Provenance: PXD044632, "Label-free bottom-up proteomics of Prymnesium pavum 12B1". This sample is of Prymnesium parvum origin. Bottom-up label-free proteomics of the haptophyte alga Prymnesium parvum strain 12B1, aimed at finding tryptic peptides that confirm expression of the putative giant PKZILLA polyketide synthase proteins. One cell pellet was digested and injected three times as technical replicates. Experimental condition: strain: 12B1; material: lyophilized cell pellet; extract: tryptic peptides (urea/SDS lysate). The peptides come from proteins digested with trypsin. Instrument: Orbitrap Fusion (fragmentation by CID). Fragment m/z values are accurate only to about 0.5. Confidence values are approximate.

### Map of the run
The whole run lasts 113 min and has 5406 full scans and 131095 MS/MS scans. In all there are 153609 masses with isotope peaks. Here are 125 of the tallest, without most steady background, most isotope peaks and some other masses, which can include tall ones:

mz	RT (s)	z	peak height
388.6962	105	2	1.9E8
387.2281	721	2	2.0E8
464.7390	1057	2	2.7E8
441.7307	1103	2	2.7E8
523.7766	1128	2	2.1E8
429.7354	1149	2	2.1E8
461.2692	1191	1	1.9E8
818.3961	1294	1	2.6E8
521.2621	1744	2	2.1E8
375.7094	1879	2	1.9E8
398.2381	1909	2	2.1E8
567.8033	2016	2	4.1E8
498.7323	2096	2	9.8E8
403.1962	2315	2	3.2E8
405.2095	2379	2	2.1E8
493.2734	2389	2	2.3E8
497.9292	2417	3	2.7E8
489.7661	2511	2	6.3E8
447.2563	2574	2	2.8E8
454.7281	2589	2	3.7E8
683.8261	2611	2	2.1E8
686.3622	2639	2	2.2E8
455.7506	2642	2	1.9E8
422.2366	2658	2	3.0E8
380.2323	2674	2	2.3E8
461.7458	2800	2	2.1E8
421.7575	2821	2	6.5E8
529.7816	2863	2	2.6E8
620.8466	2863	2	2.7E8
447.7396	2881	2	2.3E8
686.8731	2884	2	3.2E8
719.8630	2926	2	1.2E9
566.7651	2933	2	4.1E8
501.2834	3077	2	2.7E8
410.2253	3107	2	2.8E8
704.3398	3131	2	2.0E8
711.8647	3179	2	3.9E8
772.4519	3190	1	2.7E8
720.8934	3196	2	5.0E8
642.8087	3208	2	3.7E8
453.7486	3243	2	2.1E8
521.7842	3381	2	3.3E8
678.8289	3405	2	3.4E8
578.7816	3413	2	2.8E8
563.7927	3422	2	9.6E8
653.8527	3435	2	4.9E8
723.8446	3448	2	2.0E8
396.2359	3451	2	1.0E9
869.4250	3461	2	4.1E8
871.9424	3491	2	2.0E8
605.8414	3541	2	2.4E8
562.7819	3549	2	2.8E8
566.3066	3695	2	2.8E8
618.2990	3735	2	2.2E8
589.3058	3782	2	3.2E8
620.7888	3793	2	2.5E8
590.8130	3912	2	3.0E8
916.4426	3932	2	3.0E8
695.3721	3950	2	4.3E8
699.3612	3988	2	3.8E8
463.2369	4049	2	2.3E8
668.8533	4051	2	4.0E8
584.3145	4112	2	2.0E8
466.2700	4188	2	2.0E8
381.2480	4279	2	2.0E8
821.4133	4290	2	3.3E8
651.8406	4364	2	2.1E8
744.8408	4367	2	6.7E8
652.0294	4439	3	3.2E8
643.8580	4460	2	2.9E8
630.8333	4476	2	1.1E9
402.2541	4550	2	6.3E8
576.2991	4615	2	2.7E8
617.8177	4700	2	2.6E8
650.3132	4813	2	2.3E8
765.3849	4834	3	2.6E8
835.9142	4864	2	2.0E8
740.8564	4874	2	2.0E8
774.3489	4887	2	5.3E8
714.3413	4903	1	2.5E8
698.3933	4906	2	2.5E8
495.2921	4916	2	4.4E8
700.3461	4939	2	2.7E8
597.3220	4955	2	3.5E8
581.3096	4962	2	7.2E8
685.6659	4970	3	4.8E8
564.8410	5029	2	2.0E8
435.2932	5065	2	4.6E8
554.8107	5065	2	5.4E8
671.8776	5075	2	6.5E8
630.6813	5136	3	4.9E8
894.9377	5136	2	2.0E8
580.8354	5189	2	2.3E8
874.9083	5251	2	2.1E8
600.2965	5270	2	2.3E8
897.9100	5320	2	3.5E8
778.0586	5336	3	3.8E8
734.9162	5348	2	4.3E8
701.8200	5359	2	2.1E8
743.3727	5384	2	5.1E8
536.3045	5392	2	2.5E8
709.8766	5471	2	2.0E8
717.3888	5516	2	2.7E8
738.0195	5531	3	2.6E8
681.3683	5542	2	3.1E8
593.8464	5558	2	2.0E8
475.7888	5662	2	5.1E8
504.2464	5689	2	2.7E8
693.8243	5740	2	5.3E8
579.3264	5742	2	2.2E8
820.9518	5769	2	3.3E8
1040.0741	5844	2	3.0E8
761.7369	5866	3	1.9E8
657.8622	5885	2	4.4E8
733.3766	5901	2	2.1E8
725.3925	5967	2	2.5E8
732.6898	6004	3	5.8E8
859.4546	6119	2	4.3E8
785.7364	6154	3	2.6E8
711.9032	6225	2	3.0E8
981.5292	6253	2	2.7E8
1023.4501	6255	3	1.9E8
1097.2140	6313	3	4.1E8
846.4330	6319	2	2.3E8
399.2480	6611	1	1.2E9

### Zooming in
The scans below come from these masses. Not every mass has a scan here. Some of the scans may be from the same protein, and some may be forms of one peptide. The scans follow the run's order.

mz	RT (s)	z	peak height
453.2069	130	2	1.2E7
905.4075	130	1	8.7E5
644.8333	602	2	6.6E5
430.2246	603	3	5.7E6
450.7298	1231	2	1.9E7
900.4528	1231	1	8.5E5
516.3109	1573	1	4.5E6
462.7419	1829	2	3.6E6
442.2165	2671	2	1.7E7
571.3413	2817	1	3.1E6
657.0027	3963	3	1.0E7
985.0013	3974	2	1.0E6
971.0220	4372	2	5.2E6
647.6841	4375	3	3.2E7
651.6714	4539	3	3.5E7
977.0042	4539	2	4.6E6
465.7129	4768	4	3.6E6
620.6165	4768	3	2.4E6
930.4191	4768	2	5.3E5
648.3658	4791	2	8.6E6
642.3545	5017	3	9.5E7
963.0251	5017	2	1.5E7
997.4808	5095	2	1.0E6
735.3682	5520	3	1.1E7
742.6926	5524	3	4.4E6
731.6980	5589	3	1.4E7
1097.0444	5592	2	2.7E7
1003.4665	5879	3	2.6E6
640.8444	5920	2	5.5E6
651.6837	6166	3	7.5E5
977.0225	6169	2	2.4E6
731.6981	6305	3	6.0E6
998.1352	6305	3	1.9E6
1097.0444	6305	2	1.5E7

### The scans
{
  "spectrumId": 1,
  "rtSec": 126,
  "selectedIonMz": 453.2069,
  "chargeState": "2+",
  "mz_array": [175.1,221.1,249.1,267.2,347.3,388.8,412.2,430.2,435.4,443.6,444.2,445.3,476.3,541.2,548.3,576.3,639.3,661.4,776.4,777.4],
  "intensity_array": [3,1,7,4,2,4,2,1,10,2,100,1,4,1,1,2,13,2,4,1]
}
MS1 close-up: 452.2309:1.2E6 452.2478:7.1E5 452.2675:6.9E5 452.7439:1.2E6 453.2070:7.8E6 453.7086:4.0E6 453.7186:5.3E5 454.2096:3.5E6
Ion assignments: 175.1 y1, 249.1 b2-H2O, 267.2 b2, 347.3 y3, 388.8 y6^2, 412.2 b3-H2O, 430.2 b3, 444.2 precursor-H2O^2, 476.3 y4, 541.2 b4-H2O, 639.3 y5, 776.4 y6, 777.4 y6 M+1
Shortlist:
  EHYETAR (confidence 99%)

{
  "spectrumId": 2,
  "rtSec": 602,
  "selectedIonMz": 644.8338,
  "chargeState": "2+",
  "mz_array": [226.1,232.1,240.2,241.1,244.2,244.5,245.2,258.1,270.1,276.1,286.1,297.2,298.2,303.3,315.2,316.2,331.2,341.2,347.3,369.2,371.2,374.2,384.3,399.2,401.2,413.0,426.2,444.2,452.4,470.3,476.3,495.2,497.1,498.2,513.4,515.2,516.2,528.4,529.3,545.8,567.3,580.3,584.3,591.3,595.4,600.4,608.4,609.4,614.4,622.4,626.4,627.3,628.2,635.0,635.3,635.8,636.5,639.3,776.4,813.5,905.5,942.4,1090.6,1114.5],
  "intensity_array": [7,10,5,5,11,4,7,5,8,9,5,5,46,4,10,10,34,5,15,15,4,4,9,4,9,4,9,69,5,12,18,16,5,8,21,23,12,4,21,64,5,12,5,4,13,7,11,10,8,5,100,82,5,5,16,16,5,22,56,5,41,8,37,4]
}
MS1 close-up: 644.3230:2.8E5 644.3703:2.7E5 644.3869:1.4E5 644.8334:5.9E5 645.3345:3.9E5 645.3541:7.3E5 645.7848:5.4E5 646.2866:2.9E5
Relative to scan 1, this peptide measures about 383.25 Da heavier. Recurring here: scan 1's y3, y4, y5 and y6. Moved by the same mass: scan 1's b3 to 813.5 (b7 here).
Ion assignments: 347.3 y3, 384.3 b4, 444.2 y7-H2O^2, 476.3 y4, 513.4 b5, 545.8 y9^2, 595.4 y10^2, 635.8 precursor-H2O^2, 639.3 y5, 776.4 y6, 813.5 b7, 905.5 y7, 942.4 b8, 1090.6 y9, 1114.5 b10
Shortlist:
  VVGKEHYETAR (confidence 99%)

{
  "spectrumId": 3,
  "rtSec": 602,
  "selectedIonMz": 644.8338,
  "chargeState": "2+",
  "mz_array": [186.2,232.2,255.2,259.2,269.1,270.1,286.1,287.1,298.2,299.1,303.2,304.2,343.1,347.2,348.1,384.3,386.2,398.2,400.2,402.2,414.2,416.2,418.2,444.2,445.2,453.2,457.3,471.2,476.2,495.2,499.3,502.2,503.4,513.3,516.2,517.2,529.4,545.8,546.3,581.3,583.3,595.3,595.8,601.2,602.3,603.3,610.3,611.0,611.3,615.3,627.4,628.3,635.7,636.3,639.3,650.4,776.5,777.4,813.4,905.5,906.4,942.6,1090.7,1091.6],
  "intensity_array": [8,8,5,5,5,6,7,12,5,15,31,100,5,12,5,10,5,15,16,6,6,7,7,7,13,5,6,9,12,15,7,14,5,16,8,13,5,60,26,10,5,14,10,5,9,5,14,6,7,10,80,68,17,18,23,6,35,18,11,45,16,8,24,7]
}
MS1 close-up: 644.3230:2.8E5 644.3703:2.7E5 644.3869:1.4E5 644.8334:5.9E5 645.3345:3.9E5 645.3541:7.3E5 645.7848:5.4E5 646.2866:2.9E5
Same precursor as scan 2 and at about the same time. Shared peaks include that scan's y3, y4, y5, y6, y7, y9, y9^2 and y10^2.
Ion assignments: 347.2 y3, 384.3 b4, 453.2 y7^2, 476.2 y4, 513.3 b5, 517.2 y8^2, 545.8 y9^2, 595.3 y10^2, 635.7 precursor-H2O^2, 639.3 y5, 650.4 b6, 776.5 y6, 777.4 y6 M+1, 813.4 b7, 905.5 y7, 906.4 y7 M+1, 942.6 b8, 1090.7 y9, 1091.6 y9 M+1
Shortlist:
  VVGKEHYETAR (confidence 99%)

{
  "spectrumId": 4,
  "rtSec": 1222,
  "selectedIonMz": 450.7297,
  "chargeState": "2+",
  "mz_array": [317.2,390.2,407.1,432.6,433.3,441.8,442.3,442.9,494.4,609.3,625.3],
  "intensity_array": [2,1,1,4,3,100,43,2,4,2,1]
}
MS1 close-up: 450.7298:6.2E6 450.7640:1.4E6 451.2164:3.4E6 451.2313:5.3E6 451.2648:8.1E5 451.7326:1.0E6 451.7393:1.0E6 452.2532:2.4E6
Ion assignments: 441.8 precursor-H2O^2, 494.4 y4
Shortlist:
  QYDPIHK (confidence 90%)

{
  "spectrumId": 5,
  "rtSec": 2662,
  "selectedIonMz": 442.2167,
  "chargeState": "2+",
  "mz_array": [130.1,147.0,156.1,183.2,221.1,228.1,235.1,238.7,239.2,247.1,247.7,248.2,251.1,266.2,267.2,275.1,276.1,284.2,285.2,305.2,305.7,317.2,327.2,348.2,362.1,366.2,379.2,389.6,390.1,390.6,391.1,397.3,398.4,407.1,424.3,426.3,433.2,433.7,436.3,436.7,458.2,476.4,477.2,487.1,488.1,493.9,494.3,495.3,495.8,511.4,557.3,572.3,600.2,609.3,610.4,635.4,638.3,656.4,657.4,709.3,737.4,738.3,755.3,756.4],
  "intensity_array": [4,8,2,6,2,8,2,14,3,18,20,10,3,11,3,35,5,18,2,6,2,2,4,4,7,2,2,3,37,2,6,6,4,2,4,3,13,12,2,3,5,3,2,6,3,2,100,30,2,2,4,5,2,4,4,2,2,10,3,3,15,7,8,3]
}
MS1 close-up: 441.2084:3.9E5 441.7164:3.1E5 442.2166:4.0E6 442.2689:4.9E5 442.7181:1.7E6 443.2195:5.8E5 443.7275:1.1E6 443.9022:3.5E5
Ion assignments: 130.1 y1-NH3, 147.0 y1, 247.1 a2, 247.7 y4^2, 266.2 y2-H2O, 275.1 b2, 284.2 y2, 362.1 a3, 390.1 b3, 397.3 y3, 433.2 precursor-H2O^2, 487.1 b4, 494.3 y4, 495.3 y4 M+1, 609.3 y5, 709.3 a6, 737.4 b6, 738.3 b6 M+1, 755.3 y6-NH3, 756.4 y6-NH3 M+1
Shortlist:
  (pyro)-QYDPIHK (confidence 99%)

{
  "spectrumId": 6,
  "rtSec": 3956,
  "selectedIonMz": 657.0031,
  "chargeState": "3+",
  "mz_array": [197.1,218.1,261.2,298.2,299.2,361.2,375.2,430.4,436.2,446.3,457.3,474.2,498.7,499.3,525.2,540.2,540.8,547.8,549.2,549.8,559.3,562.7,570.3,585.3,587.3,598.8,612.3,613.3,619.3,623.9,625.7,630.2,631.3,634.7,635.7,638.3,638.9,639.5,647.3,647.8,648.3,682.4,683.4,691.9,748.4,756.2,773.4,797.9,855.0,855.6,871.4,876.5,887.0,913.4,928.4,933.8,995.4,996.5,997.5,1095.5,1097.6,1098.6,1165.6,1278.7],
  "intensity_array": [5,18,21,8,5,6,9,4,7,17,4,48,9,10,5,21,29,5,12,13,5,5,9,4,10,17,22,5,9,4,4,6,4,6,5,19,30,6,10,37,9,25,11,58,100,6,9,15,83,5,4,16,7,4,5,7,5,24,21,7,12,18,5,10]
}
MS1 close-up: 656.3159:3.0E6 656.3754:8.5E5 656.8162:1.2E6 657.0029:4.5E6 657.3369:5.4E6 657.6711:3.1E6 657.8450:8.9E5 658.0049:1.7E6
Ion assignments: 218.1 y2, 261.2 b2, 375.2 b3, 446.3 a4, 457.3 b4-NH3, 474.2 b4, 499.3 y14^3, 540.8 b10-H2O^2, 549.8 b10^2, 559.3 a5, 570.3 b5-NH3 or y16^3, 587.3 b5, 598.8 y11^2, 619.3 y17^3, 691.9 y13^2, 748.4 y14^2, 773.4 b7, 797.9 y15^2, 855.0 y16^2, 871.4 y8, 876.5 b16^2, 928.4 y17^2, 1098.6 b10
Shortlist:
  IM(ox)NVIGEPIDERGPVDAK (confidence 99%)

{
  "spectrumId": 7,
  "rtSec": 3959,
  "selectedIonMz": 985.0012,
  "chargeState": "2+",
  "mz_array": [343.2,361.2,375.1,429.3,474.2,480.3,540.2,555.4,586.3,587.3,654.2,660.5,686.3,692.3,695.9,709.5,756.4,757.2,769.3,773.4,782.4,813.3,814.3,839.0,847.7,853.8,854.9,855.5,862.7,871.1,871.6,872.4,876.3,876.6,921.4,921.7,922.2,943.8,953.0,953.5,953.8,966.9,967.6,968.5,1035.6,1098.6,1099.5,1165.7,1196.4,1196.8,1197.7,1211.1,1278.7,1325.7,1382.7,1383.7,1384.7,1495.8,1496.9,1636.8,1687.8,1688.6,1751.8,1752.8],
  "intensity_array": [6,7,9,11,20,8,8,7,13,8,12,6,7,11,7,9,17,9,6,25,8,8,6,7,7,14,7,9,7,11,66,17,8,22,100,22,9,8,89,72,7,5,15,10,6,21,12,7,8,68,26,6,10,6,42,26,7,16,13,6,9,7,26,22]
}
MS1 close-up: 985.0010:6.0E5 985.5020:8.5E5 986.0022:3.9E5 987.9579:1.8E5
Same neutral mass as scan 6, in a different charge state and at about the same time. Shared peaks include scan 6's b3, b4, b5, b7, b10, b16^2 and y8.
Ion assignments: 375.1 b3, 474.2 b4, 586.3 y6, 587.3 b5, 692.3 b12^2 or y13^2, 756.4 b7-NH3, 757.2 b7-NH3 M+1, 773.4 b7, 871.6 y8, 876.6 b16^2, 1098.6 b10, 1196.8 y11, 1197.7 y11 M+1, 1325.7 y12, 1382.7 y13, 1383.7 b12, 1384.7 b12 M+1, 1495.8 y14, 1496.9 y14 M+1, 1636.8 b15, 1751.8 b16, 1752.8 b16 M+1
Shortlist:
  IM(ox)NVIGEPIDERGPVDAK (confidence 99%)

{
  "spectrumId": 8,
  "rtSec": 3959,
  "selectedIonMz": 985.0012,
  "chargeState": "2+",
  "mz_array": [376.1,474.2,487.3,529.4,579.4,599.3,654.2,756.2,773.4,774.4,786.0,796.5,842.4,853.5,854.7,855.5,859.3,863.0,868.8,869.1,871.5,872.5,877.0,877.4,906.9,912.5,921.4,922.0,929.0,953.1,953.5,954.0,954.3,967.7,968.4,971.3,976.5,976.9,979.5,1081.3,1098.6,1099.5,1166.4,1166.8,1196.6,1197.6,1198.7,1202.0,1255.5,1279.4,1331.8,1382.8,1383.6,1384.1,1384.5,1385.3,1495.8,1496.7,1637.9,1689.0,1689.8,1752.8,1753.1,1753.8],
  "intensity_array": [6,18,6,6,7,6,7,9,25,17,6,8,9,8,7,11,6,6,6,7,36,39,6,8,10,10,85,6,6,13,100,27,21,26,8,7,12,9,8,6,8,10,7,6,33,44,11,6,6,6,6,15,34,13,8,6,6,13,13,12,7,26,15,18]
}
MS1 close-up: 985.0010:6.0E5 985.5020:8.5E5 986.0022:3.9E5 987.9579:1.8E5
Same precursor as scan 7 and at about the same time. The peaks in common include scan 7's b4, b7, b10, b12, y8, y11, y13 and y14.
Ion assignments: 474.2 b4, 529.4 y5, 773.4 b7, 842.4 a8, 871.5 y8, 968.4 y9-H2O, 1098.6 b10, 1099.5 y10, 1196.6 y11, 1382.8 y13, 1383.6 b12, 1495.8 y14
Shortlist:
  IM(ox)NVIGEPIDERGPVDAK (confidence 90%)

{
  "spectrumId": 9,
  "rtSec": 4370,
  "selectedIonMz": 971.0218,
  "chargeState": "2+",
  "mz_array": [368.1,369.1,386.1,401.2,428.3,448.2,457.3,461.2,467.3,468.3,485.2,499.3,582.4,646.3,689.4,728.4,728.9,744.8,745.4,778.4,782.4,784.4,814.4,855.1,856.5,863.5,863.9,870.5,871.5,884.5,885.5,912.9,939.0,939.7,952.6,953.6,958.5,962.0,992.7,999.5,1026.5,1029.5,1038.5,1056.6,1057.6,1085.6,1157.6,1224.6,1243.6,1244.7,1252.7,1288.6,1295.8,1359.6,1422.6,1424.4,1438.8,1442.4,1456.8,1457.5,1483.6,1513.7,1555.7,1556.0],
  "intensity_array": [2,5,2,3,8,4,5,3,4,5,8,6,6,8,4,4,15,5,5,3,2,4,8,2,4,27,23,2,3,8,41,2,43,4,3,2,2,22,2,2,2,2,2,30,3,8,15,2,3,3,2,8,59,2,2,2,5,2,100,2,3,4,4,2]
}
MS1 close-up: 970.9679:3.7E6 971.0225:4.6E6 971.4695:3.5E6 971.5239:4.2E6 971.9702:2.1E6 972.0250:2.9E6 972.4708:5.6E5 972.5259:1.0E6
Ion assignments: 428.3 y4-H2O, 461.2 b4, 485.2 y5-H2O, 646.3 b6, 689.4 y7, 814.4 y16^2, 856.5 b8, 863.5 y17-H2O^2 or y17-NH3^2, 885.5 y9, 962.0 precursor-H2O^2, 1038.5 b10-H2O, 1056.6 b10, 1057.6 b10 M+1, 1085.6 y11, 1252.7 b12, 1295.8 y13, 1438.8 b14
Shortlist:
  VVDM(ox)GKPISIPVGEGTLGR (confidence 99%)

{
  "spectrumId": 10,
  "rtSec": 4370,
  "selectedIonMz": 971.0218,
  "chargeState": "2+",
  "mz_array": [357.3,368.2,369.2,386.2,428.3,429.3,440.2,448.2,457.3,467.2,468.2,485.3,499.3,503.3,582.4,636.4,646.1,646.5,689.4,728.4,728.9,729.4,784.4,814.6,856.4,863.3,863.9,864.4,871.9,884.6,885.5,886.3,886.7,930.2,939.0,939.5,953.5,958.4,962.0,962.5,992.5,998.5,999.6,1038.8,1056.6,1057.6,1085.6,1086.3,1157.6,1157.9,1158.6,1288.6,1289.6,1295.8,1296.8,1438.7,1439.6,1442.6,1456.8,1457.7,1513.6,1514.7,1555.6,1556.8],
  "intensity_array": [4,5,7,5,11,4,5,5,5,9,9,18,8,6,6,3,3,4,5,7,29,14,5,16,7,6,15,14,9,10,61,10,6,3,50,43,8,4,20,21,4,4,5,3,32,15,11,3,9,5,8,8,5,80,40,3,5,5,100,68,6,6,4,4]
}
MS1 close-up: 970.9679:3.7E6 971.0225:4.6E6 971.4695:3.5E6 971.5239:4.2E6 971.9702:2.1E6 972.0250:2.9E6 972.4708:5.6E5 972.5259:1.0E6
The same precursor as scan 9 and at about the same time. Shared peaks include scan 9's b8, b10, b14, y7, y9, y11, y13 and y16^2.
Ion assignments: 428.3 y4-H2O, 485.3 y5-H2O, 503.3 y5, 646.5 b6, 689.4 y7, 814.6 y16^2, 856.4 b8, 871.9 y17^2, 885.5 y9, 886.3 y9 M+1, 962.0 precursor-H2O^2, 998.5 y10, 1038.8 b10-H2O, 1056.6 b10, 1057.6 b10 M+1, 1085.6 y11, 1295.8 y13, 1296.8 y13 M+1, 1438.7 b14
Shortlist:
  VVDM(ox)GKPISIPVGEGTLGR (confidence 90%)

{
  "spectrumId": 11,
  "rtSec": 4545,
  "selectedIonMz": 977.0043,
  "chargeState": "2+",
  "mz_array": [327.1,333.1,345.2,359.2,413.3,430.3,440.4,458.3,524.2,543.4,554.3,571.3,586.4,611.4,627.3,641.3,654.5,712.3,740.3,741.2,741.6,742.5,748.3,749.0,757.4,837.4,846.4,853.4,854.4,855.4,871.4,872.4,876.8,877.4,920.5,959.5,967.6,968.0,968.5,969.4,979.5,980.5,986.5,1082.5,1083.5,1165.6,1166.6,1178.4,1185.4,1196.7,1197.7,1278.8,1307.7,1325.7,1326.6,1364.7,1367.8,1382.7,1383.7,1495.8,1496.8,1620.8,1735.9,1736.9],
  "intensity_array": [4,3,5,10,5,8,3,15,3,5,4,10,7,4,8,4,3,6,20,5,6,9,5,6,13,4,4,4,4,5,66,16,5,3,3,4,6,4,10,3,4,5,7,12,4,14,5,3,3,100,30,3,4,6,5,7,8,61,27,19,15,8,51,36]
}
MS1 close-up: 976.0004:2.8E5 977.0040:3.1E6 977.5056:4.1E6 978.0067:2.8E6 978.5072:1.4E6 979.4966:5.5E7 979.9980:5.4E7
Relative to scan 6, the neutral mass is about 15.99 Da lighter. Shared peaks include scan 6's y8. Moved by the same mass: that scan's b3 to 359.2, b4 to 458.3, b5 to 571.3, b7 to 757.4, b10 to 1082.5.
Ion assignments: 333.1 y3, 359.2 b3, 430.3 a4, 440.4 b4-H2O, 458.3 b4, 543.4 a5, 554.3 b5-NH3, 571.3 b5, 586.4 y6, 611.4 b6-NH3, 740.3 b7-NH3, 741.2 b7-NH3 M+1, 742.5 y7, 757.4 b7, 837.4 b8-NH3, 853.4 y8-H2O, 871.4 y8, 872.4 y8 M+1, 920.5 y17^2, 967.6 b9, 968.0 precursor-H2O^2, 986.5 y9, 1082.5 b10, 1083.5 b10 M+1, 1196.7 y11, 1197.7 y11 M+1, 1307.7 y12-H2O, 1325.7 y12, 1326.6 y12 M+1, 1364.7 y13-H2O, 1367.8 b12, 1382.7 y13, 1383.7 y13 M+1, 1495.8 y14, 1496.8 y14 M+1, 1620.8 b15, 1735.9 b16, 1736.9 b16 M+1
Shortlist:
  IMNVIGEPIDERGPVDAK (confidence 99%)

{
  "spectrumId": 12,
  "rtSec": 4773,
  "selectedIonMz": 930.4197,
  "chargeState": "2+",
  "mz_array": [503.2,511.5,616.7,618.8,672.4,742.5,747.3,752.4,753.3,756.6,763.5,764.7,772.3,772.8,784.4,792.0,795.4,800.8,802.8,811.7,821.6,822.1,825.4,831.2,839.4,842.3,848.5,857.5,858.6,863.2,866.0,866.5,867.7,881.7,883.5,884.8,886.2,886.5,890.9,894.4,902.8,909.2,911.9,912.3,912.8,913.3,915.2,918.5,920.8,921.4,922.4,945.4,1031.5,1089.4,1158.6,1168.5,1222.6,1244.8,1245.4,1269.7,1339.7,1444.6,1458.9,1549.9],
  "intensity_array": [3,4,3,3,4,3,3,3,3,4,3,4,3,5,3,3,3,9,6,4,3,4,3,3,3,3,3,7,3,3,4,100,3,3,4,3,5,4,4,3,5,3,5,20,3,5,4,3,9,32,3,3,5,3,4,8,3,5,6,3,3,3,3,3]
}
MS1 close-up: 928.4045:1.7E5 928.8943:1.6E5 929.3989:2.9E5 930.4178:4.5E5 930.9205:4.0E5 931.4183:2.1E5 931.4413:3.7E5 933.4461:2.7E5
Ion assignments: 800.8 b14^2, 921.4 precursor-H2O^2, 1031.5 y9, 1089.4 b9, 1168.5 y10, 1339.7 b11-H2O, 1444.6 b12
Shortlist:
  EGNDLYHEMMHSGVIK (confidence 99%)

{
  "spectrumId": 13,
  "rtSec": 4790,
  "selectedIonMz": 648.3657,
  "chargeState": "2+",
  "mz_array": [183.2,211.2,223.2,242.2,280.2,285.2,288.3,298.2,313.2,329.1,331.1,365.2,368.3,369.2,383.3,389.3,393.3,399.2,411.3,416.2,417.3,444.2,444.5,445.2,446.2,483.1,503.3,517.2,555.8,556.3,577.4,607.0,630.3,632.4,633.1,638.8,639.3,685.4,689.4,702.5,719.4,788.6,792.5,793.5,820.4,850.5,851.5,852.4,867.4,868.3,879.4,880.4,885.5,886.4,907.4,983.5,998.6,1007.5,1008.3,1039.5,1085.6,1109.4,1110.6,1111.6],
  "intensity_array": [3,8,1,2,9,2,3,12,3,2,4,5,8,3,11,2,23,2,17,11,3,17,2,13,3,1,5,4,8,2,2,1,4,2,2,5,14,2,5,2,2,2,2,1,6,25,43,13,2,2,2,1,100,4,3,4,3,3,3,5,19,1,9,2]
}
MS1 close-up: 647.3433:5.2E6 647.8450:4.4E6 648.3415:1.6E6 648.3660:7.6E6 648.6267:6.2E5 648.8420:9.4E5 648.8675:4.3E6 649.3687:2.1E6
Relative to scan 9, the neutral mass is about 645.31 Da lighter. Recurring here: scan 9's y7, y9 and y11. Moved by the same mass: that scan's b8 to 211.2 (b2 here), b10 to 411.3 (b4 here).
Ion assignments: 183.2 a2, 211.2 b2, 280.2 b3-H2O, 298.2 b3, 383.3 a4, 393.3 b4-H2O, 411.3 b4, 503.3 y5, 639.3 precursor-H2O^2, 689.4 y7, 788.6 y8, 850.5 b9, 885.5 y9, 886.4 y9 M+1, 998.6 y10, 1085.6 y11
Shortlist:
  PISIPVGEGTLGR (confidence 99%)

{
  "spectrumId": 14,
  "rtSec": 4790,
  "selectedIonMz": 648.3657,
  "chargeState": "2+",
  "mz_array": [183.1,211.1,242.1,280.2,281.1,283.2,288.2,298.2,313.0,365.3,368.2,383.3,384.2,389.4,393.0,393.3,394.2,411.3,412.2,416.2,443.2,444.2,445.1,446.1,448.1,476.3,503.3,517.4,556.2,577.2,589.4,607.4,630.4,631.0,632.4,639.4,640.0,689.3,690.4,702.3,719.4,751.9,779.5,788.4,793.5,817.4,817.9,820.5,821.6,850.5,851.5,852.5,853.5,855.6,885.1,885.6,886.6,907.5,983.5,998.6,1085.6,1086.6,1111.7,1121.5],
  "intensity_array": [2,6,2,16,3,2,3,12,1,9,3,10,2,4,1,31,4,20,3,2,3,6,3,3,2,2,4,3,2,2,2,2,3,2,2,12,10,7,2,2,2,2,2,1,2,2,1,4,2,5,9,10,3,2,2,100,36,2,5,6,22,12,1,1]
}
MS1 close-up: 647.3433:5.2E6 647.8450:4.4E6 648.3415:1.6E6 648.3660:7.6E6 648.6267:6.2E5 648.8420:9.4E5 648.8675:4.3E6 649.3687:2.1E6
The same precursor as scan 13 and at about the same time. Recurring here: that scan's b3, b4, b9, y5, y7, y9, y10 and y11.
Ion assignments: 211.1 b2, 280.2 b3-H2O, 298.2 b3, 383.3 a4, 393.3 b4-H2O, 411.3 b4, 412.2 b4 M+1, 443.2 y9^2, 503.3 y5, 589.4 b6-H2O, 607.4 b6, 639.4 precursor-H2O^2, 689.3 y7, 690.4 y7 M+1, 850.5 b9, 885.6 y9, 886.6 y9 M+1, 998.6 y10, 1085.6 y11, 1086.6 y11 M+1
Shortlist:
  PISIPVGEGTLGR (confidence 99%)

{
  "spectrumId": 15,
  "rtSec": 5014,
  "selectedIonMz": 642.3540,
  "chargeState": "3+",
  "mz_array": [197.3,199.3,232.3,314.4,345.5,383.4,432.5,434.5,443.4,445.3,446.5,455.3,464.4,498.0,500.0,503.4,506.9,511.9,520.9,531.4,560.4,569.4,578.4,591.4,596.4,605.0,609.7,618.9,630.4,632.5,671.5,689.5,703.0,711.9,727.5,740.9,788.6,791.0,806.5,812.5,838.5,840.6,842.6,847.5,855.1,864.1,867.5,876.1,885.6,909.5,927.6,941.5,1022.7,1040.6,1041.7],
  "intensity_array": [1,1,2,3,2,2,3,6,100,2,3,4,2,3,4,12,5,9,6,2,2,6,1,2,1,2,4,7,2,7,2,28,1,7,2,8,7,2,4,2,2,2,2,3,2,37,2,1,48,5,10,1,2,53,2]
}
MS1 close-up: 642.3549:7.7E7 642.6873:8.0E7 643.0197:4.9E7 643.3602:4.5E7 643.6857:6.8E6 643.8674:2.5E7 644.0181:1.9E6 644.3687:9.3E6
Against scan 9, this peptide measures about 15.99 Da lighter. Shared peaks include scan 9's y7 and y9. Moved by the same mass, divided by the ion's charge: that scan's b6 to 630.4, b8 to 840.6, b10 to 1040.6, y16^2 to 806.5.
Ion assignments: 314.4 b3, 434.5 y9-H2O^2, 443.4 y9^2, 446.5 y4, 500.0 y10^2, 503.4 y5, 511.9 b10-H2O^2, 520.9 b10^2, 560.4 b11-H2O^2, 569.4 b11^2, 618.9 b12^2, 630.4 b6, 632.5 y6, 689.5 y7, 711.9 b14^2, 788.6 y8, 791.0 b16^2, 806.5 y16^2, 840.6 b8, 847.5 b17^2, 855.1 y17-H2O^2, 864.1 y17^2, 885.6 y9, 927.6 b9, 1040.6 b10, 1041.7 b10 M+1
Shortlist:
  VVDMGKPISIPVGEGTLGR (confidence 99%)

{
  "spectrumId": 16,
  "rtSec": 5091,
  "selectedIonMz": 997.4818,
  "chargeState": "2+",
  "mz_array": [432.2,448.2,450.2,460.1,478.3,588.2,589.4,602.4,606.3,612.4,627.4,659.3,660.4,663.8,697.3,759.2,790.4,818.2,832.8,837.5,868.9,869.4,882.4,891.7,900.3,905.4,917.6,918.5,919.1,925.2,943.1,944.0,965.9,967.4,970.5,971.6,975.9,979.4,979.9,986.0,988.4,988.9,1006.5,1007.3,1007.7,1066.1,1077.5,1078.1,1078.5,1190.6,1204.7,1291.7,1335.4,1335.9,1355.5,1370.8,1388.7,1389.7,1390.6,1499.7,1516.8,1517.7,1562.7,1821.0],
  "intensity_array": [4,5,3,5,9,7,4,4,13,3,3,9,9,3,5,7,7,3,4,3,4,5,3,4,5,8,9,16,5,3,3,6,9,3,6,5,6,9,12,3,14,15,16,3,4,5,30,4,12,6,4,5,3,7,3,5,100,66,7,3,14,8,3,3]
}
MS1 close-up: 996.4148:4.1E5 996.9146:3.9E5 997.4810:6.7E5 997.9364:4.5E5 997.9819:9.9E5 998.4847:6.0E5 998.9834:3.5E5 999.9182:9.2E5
Ion assignments: 432.2 y3, 450.2 a5, 460.1 b5-H2O, 478.3 b5, 588.2 b6-H2O, 602.4 y5, 606.3 b6, 659.3 y6, 790.4 y7, 868.9 y16^2, 905.4 y8, 917.6 b9, 918.5 y17^2, 970.5 b10-H2O, 1006.5 y9, 1007.3 y9 M+1, 1077.5 y10, 1190.6 y11, 1204.7 b12, 1291.7 y12, 1370.8 y13-H2O, 1388.7 y13, 1389.7 y13 M+1, 1499.7 y14-NH3, 1516.8 y14, 1517.7 y14 M+1, 1562.7 b16
Shortlist:
  SAVGYQPTLATDMGGLQER (confidence 99%)

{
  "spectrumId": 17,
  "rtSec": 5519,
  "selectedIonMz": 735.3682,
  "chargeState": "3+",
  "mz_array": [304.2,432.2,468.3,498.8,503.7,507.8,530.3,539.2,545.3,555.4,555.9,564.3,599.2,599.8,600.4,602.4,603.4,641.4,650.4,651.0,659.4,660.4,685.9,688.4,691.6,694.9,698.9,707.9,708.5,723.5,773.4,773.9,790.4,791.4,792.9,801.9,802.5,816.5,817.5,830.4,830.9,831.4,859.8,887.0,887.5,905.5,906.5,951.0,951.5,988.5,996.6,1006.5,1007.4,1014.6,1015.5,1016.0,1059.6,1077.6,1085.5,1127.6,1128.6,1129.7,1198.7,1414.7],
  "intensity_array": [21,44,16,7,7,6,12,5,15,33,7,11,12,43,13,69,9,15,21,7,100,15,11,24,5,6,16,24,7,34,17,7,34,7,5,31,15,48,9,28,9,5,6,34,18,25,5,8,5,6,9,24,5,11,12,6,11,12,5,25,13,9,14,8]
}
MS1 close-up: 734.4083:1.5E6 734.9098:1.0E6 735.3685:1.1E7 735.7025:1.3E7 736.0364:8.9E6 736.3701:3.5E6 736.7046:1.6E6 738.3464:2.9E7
Against scan 16, the neutral mass is about 210.13 Da heavier. Shared peaks include scan 16's y3, y5, y6, y7, y8, y9 and y10. Shifted by that mass: scan 16's b5 to 688.4 (b7 here), b6 to 816.5 (b8 here), b9 to 1127.6 (b11 here), b12 to 1414.7 (b14 here).
Ion assignments: 304.2 y2, 432.2 y3, 468.3 b5, 498.8 b10-H2O^2, 507.8 b10^2, 530.3 y10-H2O^2, 539.2 y10^2, 545.3 y4, 555.4 b11-H2O^2, 564.3 b11^2, 599.8 b12^2, 602.4 y5, 603.4 y5 M+1, 641.4 y6-H2O or b13-H2O^2, 650.4 b13^2, 659.4 y6, 660.4 y6 M+1, 685.9 y13-H2O^2, 688.4 b7, 694.9 y13^2, 698.9 b14-H2O^2, 707.9 b14^2, 773.4 b15^2 or y7-NH3, 790.4 y7, 791.4 y7 M+1, 792.9 b16-H2O^2, 801.9 b16^2, 816.5 b8, 817.5 b8 M+1, 830.4 b17^2, 887.0 b18^2, 905.5 y8, 906.5 y8 M+1, 951.0 b19^2, 1006.5 y9, 1007.4 y9 M+1, 1014.6 b10, 1015.5 b20^2, 1059.6 y10-H2O, 1077.6 y10, 1127.6 b11, 1128.6 b11 M+1, 1198.7 b12, 1414.7 b14
Shortlist:
  IPSAVGYQPTLATDMGGLQER (confidence 99%)

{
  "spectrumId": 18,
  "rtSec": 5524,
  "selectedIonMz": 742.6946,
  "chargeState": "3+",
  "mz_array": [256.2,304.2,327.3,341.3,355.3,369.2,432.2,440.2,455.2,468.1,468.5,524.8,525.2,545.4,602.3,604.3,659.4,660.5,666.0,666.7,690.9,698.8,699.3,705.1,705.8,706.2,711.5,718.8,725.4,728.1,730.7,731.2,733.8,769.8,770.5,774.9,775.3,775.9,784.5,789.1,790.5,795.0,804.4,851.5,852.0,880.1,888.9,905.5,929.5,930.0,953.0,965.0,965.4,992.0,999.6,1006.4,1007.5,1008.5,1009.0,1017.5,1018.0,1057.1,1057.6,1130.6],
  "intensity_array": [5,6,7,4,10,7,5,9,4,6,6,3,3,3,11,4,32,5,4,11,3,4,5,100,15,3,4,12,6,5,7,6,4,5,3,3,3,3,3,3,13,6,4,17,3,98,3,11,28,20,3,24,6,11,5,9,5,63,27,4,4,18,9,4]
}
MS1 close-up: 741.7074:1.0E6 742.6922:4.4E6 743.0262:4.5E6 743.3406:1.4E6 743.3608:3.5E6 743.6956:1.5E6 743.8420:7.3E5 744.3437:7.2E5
Ion assignments: nothing assigned
Shortlist: no reliable match

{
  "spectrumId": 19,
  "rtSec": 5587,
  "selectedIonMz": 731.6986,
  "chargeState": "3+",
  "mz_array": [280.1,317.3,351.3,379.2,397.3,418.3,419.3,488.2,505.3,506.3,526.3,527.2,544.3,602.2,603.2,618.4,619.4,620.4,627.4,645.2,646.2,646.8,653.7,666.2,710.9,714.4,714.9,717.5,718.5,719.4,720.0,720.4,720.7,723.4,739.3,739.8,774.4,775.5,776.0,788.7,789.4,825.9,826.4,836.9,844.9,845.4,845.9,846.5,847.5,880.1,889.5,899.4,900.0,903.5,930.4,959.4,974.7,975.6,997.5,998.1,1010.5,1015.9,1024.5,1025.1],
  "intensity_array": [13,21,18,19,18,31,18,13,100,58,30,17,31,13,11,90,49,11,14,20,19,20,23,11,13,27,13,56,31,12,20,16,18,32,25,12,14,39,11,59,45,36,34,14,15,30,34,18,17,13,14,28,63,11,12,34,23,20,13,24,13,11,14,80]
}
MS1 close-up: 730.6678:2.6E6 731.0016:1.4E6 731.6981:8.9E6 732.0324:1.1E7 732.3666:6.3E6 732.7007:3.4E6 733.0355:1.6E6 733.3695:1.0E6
Ion assignments: 317.3 y3, 379.2 b4-H2O, 397.3 b4, 418.3 y4, 505.3 y5, 526.3 b5-H2O, 544.3 b5, 618.4 y6, 717.5 y7, 718.5 y7 M+1, 739.3 b13^2, 774.4 b7, 788.7 b14^2, 825.9 y15^2, 844.9 b15^2, 846.5 y8, 974.7 y9
Shortlist:
  EAPVFTEQSTEQEVLSTGIK (confidence 99%)

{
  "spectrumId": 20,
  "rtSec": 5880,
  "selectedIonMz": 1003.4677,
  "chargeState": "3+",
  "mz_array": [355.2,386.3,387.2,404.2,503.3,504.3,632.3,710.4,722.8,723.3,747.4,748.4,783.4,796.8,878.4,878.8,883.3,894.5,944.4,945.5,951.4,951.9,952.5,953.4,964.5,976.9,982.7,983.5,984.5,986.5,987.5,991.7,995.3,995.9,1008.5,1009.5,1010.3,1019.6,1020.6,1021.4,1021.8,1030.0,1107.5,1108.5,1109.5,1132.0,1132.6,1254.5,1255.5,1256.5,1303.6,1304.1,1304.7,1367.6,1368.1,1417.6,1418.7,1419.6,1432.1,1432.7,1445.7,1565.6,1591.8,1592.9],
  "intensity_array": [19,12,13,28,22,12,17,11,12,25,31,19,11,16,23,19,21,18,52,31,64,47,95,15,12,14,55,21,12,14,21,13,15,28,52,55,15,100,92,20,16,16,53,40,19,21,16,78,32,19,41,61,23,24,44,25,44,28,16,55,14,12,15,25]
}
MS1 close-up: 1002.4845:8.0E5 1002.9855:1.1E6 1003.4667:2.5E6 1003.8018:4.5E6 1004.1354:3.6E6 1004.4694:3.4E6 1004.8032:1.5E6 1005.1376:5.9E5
Ion assignments: 386.3 y3-H2O, 387.2 y3-NH3, 404.2 y3, 503.3 y4, 632.3 y5, 723.3 b14^2, 747.4 y6, 748.4 y6 M+1, 796.8 b15^2, 894.5 y7, 951.4 y8, 951.9 b17^2, 986.5 y17-H2O^2, 995.9 y17^2, 1008.5 y9, 1019.6 b10, 1030.0 b19^2, 1107.5 y10, 1108.5 y10 M+1, 1132.0 b21^2, 1254.5 y11, 1255.5 y11 M+1, 1367.6 b25^2, 1417.6 y12, 1591.8 b15
Shortlist:
  ELLAGVHDALPEQAFYM(ox)VGGM(ox)DEVQEK (confidence 99%)

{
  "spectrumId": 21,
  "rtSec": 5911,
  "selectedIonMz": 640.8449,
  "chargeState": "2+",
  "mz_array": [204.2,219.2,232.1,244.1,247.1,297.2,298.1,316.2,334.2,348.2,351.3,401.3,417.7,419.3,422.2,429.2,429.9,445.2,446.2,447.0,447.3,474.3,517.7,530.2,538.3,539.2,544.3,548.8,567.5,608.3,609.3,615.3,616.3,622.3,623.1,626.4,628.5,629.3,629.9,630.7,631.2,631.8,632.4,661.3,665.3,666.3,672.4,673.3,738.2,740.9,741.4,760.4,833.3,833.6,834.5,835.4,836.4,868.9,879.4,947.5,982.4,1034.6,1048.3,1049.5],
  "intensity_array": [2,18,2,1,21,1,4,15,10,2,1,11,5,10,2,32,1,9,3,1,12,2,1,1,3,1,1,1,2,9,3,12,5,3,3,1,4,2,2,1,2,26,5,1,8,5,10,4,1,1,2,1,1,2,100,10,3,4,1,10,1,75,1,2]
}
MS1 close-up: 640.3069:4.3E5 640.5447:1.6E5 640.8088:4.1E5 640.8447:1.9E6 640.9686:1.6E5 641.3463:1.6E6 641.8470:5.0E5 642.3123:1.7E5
Ion assignments: 219.2 a2, 247.1 b2, 316.2 b3-H2O, 334.2 b3, 417.7 y8^2, 419.3 a4, 422.2 y4, 429.2 b4-H2O, 447.3 b4, 622.3 y6, 631.8 precursor-H2O^2, 834.5 y8, 835.4 y8 M+1, 947.5 y9, 1034.6 y10
Shortlist:
  FVSLPDSIAGFK (confidence 99%)

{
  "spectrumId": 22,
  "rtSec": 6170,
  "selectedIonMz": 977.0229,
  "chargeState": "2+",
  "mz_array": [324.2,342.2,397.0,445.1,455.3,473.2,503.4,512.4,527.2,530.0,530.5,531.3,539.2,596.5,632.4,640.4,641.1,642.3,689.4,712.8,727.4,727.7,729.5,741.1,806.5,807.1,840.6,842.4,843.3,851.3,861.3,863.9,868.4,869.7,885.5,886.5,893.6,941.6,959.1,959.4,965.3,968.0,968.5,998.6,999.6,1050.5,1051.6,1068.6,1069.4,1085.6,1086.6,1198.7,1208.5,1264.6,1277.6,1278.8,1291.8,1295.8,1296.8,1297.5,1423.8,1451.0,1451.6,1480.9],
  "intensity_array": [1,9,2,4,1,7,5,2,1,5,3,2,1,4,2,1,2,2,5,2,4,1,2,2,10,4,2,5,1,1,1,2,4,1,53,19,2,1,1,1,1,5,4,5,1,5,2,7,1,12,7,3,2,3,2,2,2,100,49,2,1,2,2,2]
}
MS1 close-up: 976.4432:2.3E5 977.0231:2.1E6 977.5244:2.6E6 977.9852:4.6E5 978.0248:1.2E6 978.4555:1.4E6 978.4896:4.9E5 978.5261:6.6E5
Compared with scan 15, this peptide measures about 27.99 Da heavier. Recurring here: scan 15's y5, y6, y7, y9 and y16^2. Moved by the same mass: that scan's b3 to 342.2.
Ion assignments: 342.2 b3, 445.1 a4, 473.2 b4, 503.4 y5, 512.4 b5-H2O, 632.4 y6, 689.4 y7, 727.4 a7, 741.1 y15^2, 806.5 y16^2, 885.5 y9, 886.5 y9 M+1, 968.0 precursor-H2O^2, 998.6 y10, 999.6 y10 M+1, 1050.5 b10-H2O, 1085.6 y11, 1086.6 y11 M+1, 1198.7 y12, 1264.6 b12, 1295.8 y13, 1296.8 y13 M+1, 1451.0 b14, 1480.9 y15
Shortlist:
  (fo)-VVDMGKPISIPVGEGTLGR (confidence 85%)
  another sequence or form (confidence 15%)

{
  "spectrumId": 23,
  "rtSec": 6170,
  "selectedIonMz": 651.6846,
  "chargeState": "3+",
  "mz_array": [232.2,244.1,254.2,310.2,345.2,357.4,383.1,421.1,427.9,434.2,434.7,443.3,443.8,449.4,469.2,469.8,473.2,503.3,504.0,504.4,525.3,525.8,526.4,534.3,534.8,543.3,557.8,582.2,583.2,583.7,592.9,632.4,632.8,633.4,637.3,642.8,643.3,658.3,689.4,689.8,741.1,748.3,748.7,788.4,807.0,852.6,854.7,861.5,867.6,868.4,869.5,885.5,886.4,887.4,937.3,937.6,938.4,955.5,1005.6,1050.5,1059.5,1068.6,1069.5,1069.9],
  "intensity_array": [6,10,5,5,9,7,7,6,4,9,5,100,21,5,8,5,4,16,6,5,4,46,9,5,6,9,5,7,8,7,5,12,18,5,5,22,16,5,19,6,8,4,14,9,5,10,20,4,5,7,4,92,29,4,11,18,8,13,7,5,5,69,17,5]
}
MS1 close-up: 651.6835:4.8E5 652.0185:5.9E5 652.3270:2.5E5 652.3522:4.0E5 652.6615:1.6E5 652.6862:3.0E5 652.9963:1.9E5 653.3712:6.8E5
The same neutral mass as scan 22, at another charge and at about the same time. Recurring here: scan 22's b4, y5, y6, y7, y9 and y15^2.
Ion assignments: 232.2 y2, 345.2 y3, 443.3 y9^2, 473.2 b4, 503.3 y5, 525.8 b10-H2O^2, 543.3 y11^2, 583.2 b11^2, 632.4 y6, 632.8 b12^2, 658.3 b6, 689.4 y7, 741.1 y15^2, 788.4 y8, 852.6 b17-H2O^2, 861.5 b17^2, 868.4 b8, 869.5 b8 M+1, 885.5 y9, 886.4 y9 M+1, 955.5 b9, 1068.6 b10, 1069.5 b10 M+1
Shortlist:
  (fo)-VVDMGKPISIPVGEGTLGR (confidence 80%)
  another sequence or form (confidence 20%)

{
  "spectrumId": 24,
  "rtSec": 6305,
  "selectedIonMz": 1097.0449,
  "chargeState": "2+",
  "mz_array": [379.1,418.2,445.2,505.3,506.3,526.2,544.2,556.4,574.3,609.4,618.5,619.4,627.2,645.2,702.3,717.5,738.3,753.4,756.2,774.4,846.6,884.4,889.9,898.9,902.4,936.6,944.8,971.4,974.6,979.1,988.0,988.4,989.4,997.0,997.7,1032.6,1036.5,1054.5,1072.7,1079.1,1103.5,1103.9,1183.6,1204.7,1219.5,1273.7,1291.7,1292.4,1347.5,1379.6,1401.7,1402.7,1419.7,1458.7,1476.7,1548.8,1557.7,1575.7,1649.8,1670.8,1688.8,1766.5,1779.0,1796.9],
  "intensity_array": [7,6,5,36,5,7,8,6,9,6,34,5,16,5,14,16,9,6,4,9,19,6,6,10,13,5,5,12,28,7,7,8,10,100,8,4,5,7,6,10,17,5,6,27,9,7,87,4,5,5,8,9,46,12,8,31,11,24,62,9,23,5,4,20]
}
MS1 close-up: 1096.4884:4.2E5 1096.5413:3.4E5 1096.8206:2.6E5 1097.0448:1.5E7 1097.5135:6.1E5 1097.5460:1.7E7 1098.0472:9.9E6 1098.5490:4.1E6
Same neutral mass as scan 19, at another charge, but 12 min later. Recurring here: scan 19's b5, b7, y4, y5, y6, y7, y8 and y9.
Ion assignments: 379.1 b4-H2O, 418.2 y4, 505.3 y5, 506.3 y5 M+1, 526.2 b5-H2O, 544.2 b5, 618.5 y6, 619.4 y6 M+1, 717.5 y7, 756.2 b7-H2O, 774.4 b7, 846.6 y8, 884.4 b8-H2O, 898.9 y16^2, 902.4 b8, 971.4 b9-H2O, 974.6 y9, 988.0 y18-H2O^2, 989.4 b9, 997.0 y18^2, 1032.6 y19^2, 1103.5 y10, 1204.7 y11, 1219.5 b11, 1273.7 y12-H2O, 1291.7 y12, 1401.7 y13-H2O, 1402.7 y13-NH3, 1419.7 y13, 1458.7 b13-H2O, 1476.7 b13, 1548.8 y14, 1557.7 b14-H2O, 1575.7 b14, 1649.8 y15, 1670.8 b15-H2O, 1688.8 b15, 1779.0 y16-H2O, 1796.9 y16
Shortlist:
  EAPVFTEQSTEQEVLSTGIK (confidence 99%)

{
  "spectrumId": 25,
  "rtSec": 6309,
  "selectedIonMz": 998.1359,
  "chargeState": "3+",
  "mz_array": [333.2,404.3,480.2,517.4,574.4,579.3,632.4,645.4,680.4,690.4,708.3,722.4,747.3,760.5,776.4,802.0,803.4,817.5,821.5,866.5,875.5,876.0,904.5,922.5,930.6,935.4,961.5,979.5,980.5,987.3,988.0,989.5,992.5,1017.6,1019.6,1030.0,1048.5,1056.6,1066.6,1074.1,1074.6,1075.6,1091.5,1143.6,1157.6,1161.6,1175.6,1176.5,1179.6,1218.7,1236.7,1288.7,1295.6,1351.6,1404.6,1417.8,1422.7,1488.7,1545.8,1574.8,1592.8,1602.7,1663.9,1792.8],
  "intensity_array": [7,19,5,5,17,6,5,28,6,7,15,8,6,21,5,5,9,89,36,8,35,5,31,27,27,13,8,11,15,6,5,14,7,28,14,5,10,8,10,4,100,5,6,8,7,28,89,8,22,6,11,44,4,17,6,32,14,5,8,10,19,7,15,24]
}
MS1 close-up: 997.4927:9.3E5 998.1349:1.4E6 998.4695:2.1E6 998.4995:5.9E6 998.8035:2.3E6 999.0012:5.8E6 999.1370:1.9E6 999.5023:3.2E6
Relative to scan 20, the neutral mass is about 16.00 Da lighter. The peaks in common include scan 20's b10, y3, y5 and y6. Moved by the same mass: that scan's y8 to 935.4, y10 to 1091.5.
Ion assignments: 404.3 y3, 632.4 y5, 747.3 y6, 817.5 b8-H2O, 935.4 y8, 987.3 y17^2, 1019.6 b10, 1091.5 y10, 1236.7 b23-H2O^2, 1574.8 b15-NH3, 1602.7 y14-NH3
Shortlist:
  ELLAGVHDALPEQAFYM(ox)VGGMDEVQEK (confidence 90%)

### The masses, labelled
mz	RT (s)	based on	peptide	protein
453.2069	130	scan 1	EHYETAR	ATP synthase subunit beta (A0AB34JI36)
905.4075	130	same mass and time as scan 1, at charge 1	EHYETAR	ATP synthase subunit beta (A0AB34JI36)
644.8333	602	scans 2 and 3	VVGKEHYETAR	ATP synthase subunit beta (A0AB34JI36)
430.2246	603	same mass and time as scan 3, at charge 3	VVGKEHYETAR	ATP synthase subunit beta (A0AB34JI36)
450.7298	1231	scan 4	QYDPIHK	ATP synthase subunit beta (A0AB34JI36)
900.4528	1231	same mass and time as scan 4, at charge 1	QYDPIHK	ATP synthase subunit beta (A0AB34JI36)
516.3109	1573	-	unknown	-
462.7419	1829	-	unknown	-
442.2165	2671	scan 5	(pyro)-QYDPIHK	ATP synthase subunit beta (A0AB34JI36)
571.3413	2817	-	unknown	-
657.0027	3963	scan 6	IM(ox)NVIGEPIDERGPVDAK	ATP synthase subunit beta (A0AB34JI36)
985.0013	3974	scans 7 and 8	IM(ox)NVIGEPIDERGPVDAK	ATP synthase subunit beta (A0AB34JI36)
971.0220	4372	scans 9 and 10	VVDM(ox)GKPISIPVGEGTLGR	ATP synthase subunit beta (A0AB34JI36)
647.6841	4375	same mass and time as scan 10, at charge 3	VVDM(ox)GKPISIPVGEGTLGR	ATP synthase subunit beta (A0AB34JI36)
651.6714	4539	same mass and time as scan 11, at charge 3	IMNVIGEPIDERGPVDAK	ATP synthase subunit beta (A0AB34JI36)
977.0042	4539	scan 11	IMNVIGEPIDERGPVDAK	ATP synthase subunit beta (A0AB34JI36)
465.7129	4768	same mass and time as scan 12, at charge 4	EGNDLYHEMMHSGVIK	ATP synthase subunit beta (A0AB34JI36)
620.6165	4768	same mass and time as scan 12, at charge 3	EGNDLYHEMMHSGVIK	ATP synthase subunit beta (A0AB34JI36)
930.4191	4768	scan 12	EGNDLYHEMMHSGVIK	ATP synthase subunit beta (A0AB34JI36)
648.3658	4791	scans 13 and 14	PISIPVGEGTLGR	ATP synthase subunit beta (A0AB34JI36)
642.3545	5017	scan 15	VVDMGKPISIPVGEGTLGR	ATP synthase subunit beta (A0AB34JI36)
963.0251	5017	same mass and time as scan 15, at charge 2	VVDMGKPISIPVGEGTLGR	ATP synthase subunit beta (A0AB34JI36)
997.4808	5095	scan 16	SAVGYQPTLATDMGGLQER	ATP synthase subunit beta (A0AB34JI36)
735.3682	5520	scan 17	IPSAVGYQPTLATDMGGLQER	ATP synthase subunit beta (A0AB34JI36)
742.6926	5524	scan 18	unknown	-
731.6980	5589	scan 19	EAPVFTEQSTEQEVLSTGIK	ATP synthase subunit beta (A0AB34JI36)
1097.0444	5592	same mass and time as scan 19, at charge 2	EAPVFTEQSTEQEVLSTGIK	ATP synthase subunit beta (A0AB34JI36)
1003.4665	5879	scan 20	ELLAGVHDALPEQAFYM(ox)VGGM(ox)DEVQEK	ATP synthase subunit beta (A0AB34JI36)
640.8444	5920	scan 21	FVSLPDSIAGFK	ATP synthase subunit beta (A0AB34JI36)
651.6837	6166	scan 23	(fo)-VVDMGKPISIPVGEGTLGR (uncertain)	ATP synthase subunit beta (A0AB34JI36), if the peptide is right
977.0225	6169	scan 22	(fo)-VVDMGKPISIPVGEGTLGR	ATP synthase subunit beta (A0AB34JI36)
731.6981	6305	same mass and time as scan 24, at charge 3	EAPVFTEQSTEQEVLSTGIK	ATP synthase subunit beta (A0AB34JI36)
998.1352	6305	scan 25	ELLAGVHDALPEQAFYM(ox)VGGMDEVQEK	ATP synthase subunit beta (A0AB34JI36)
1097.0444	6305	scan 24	EAPVFTEQSTEQEVLSTGIK	ATP synthase subunit beta (A0AB34JI36)

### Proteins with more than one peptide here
- Scans 1, 2, 3, 4, 5, 6, 7, 8, 9, 10, 11, 12, 13, 14, 15, 16, 17, 19, 20, 21, 22, 24 and 25: 12 peptides of ATP synthase subunit beta (AB1Y20_021215, A0AB34JI36). These scans cover residues 101-164, 218-233, 300-320, 387-397 and 456-494 of its 504 residues. Scan 23 may belong here too.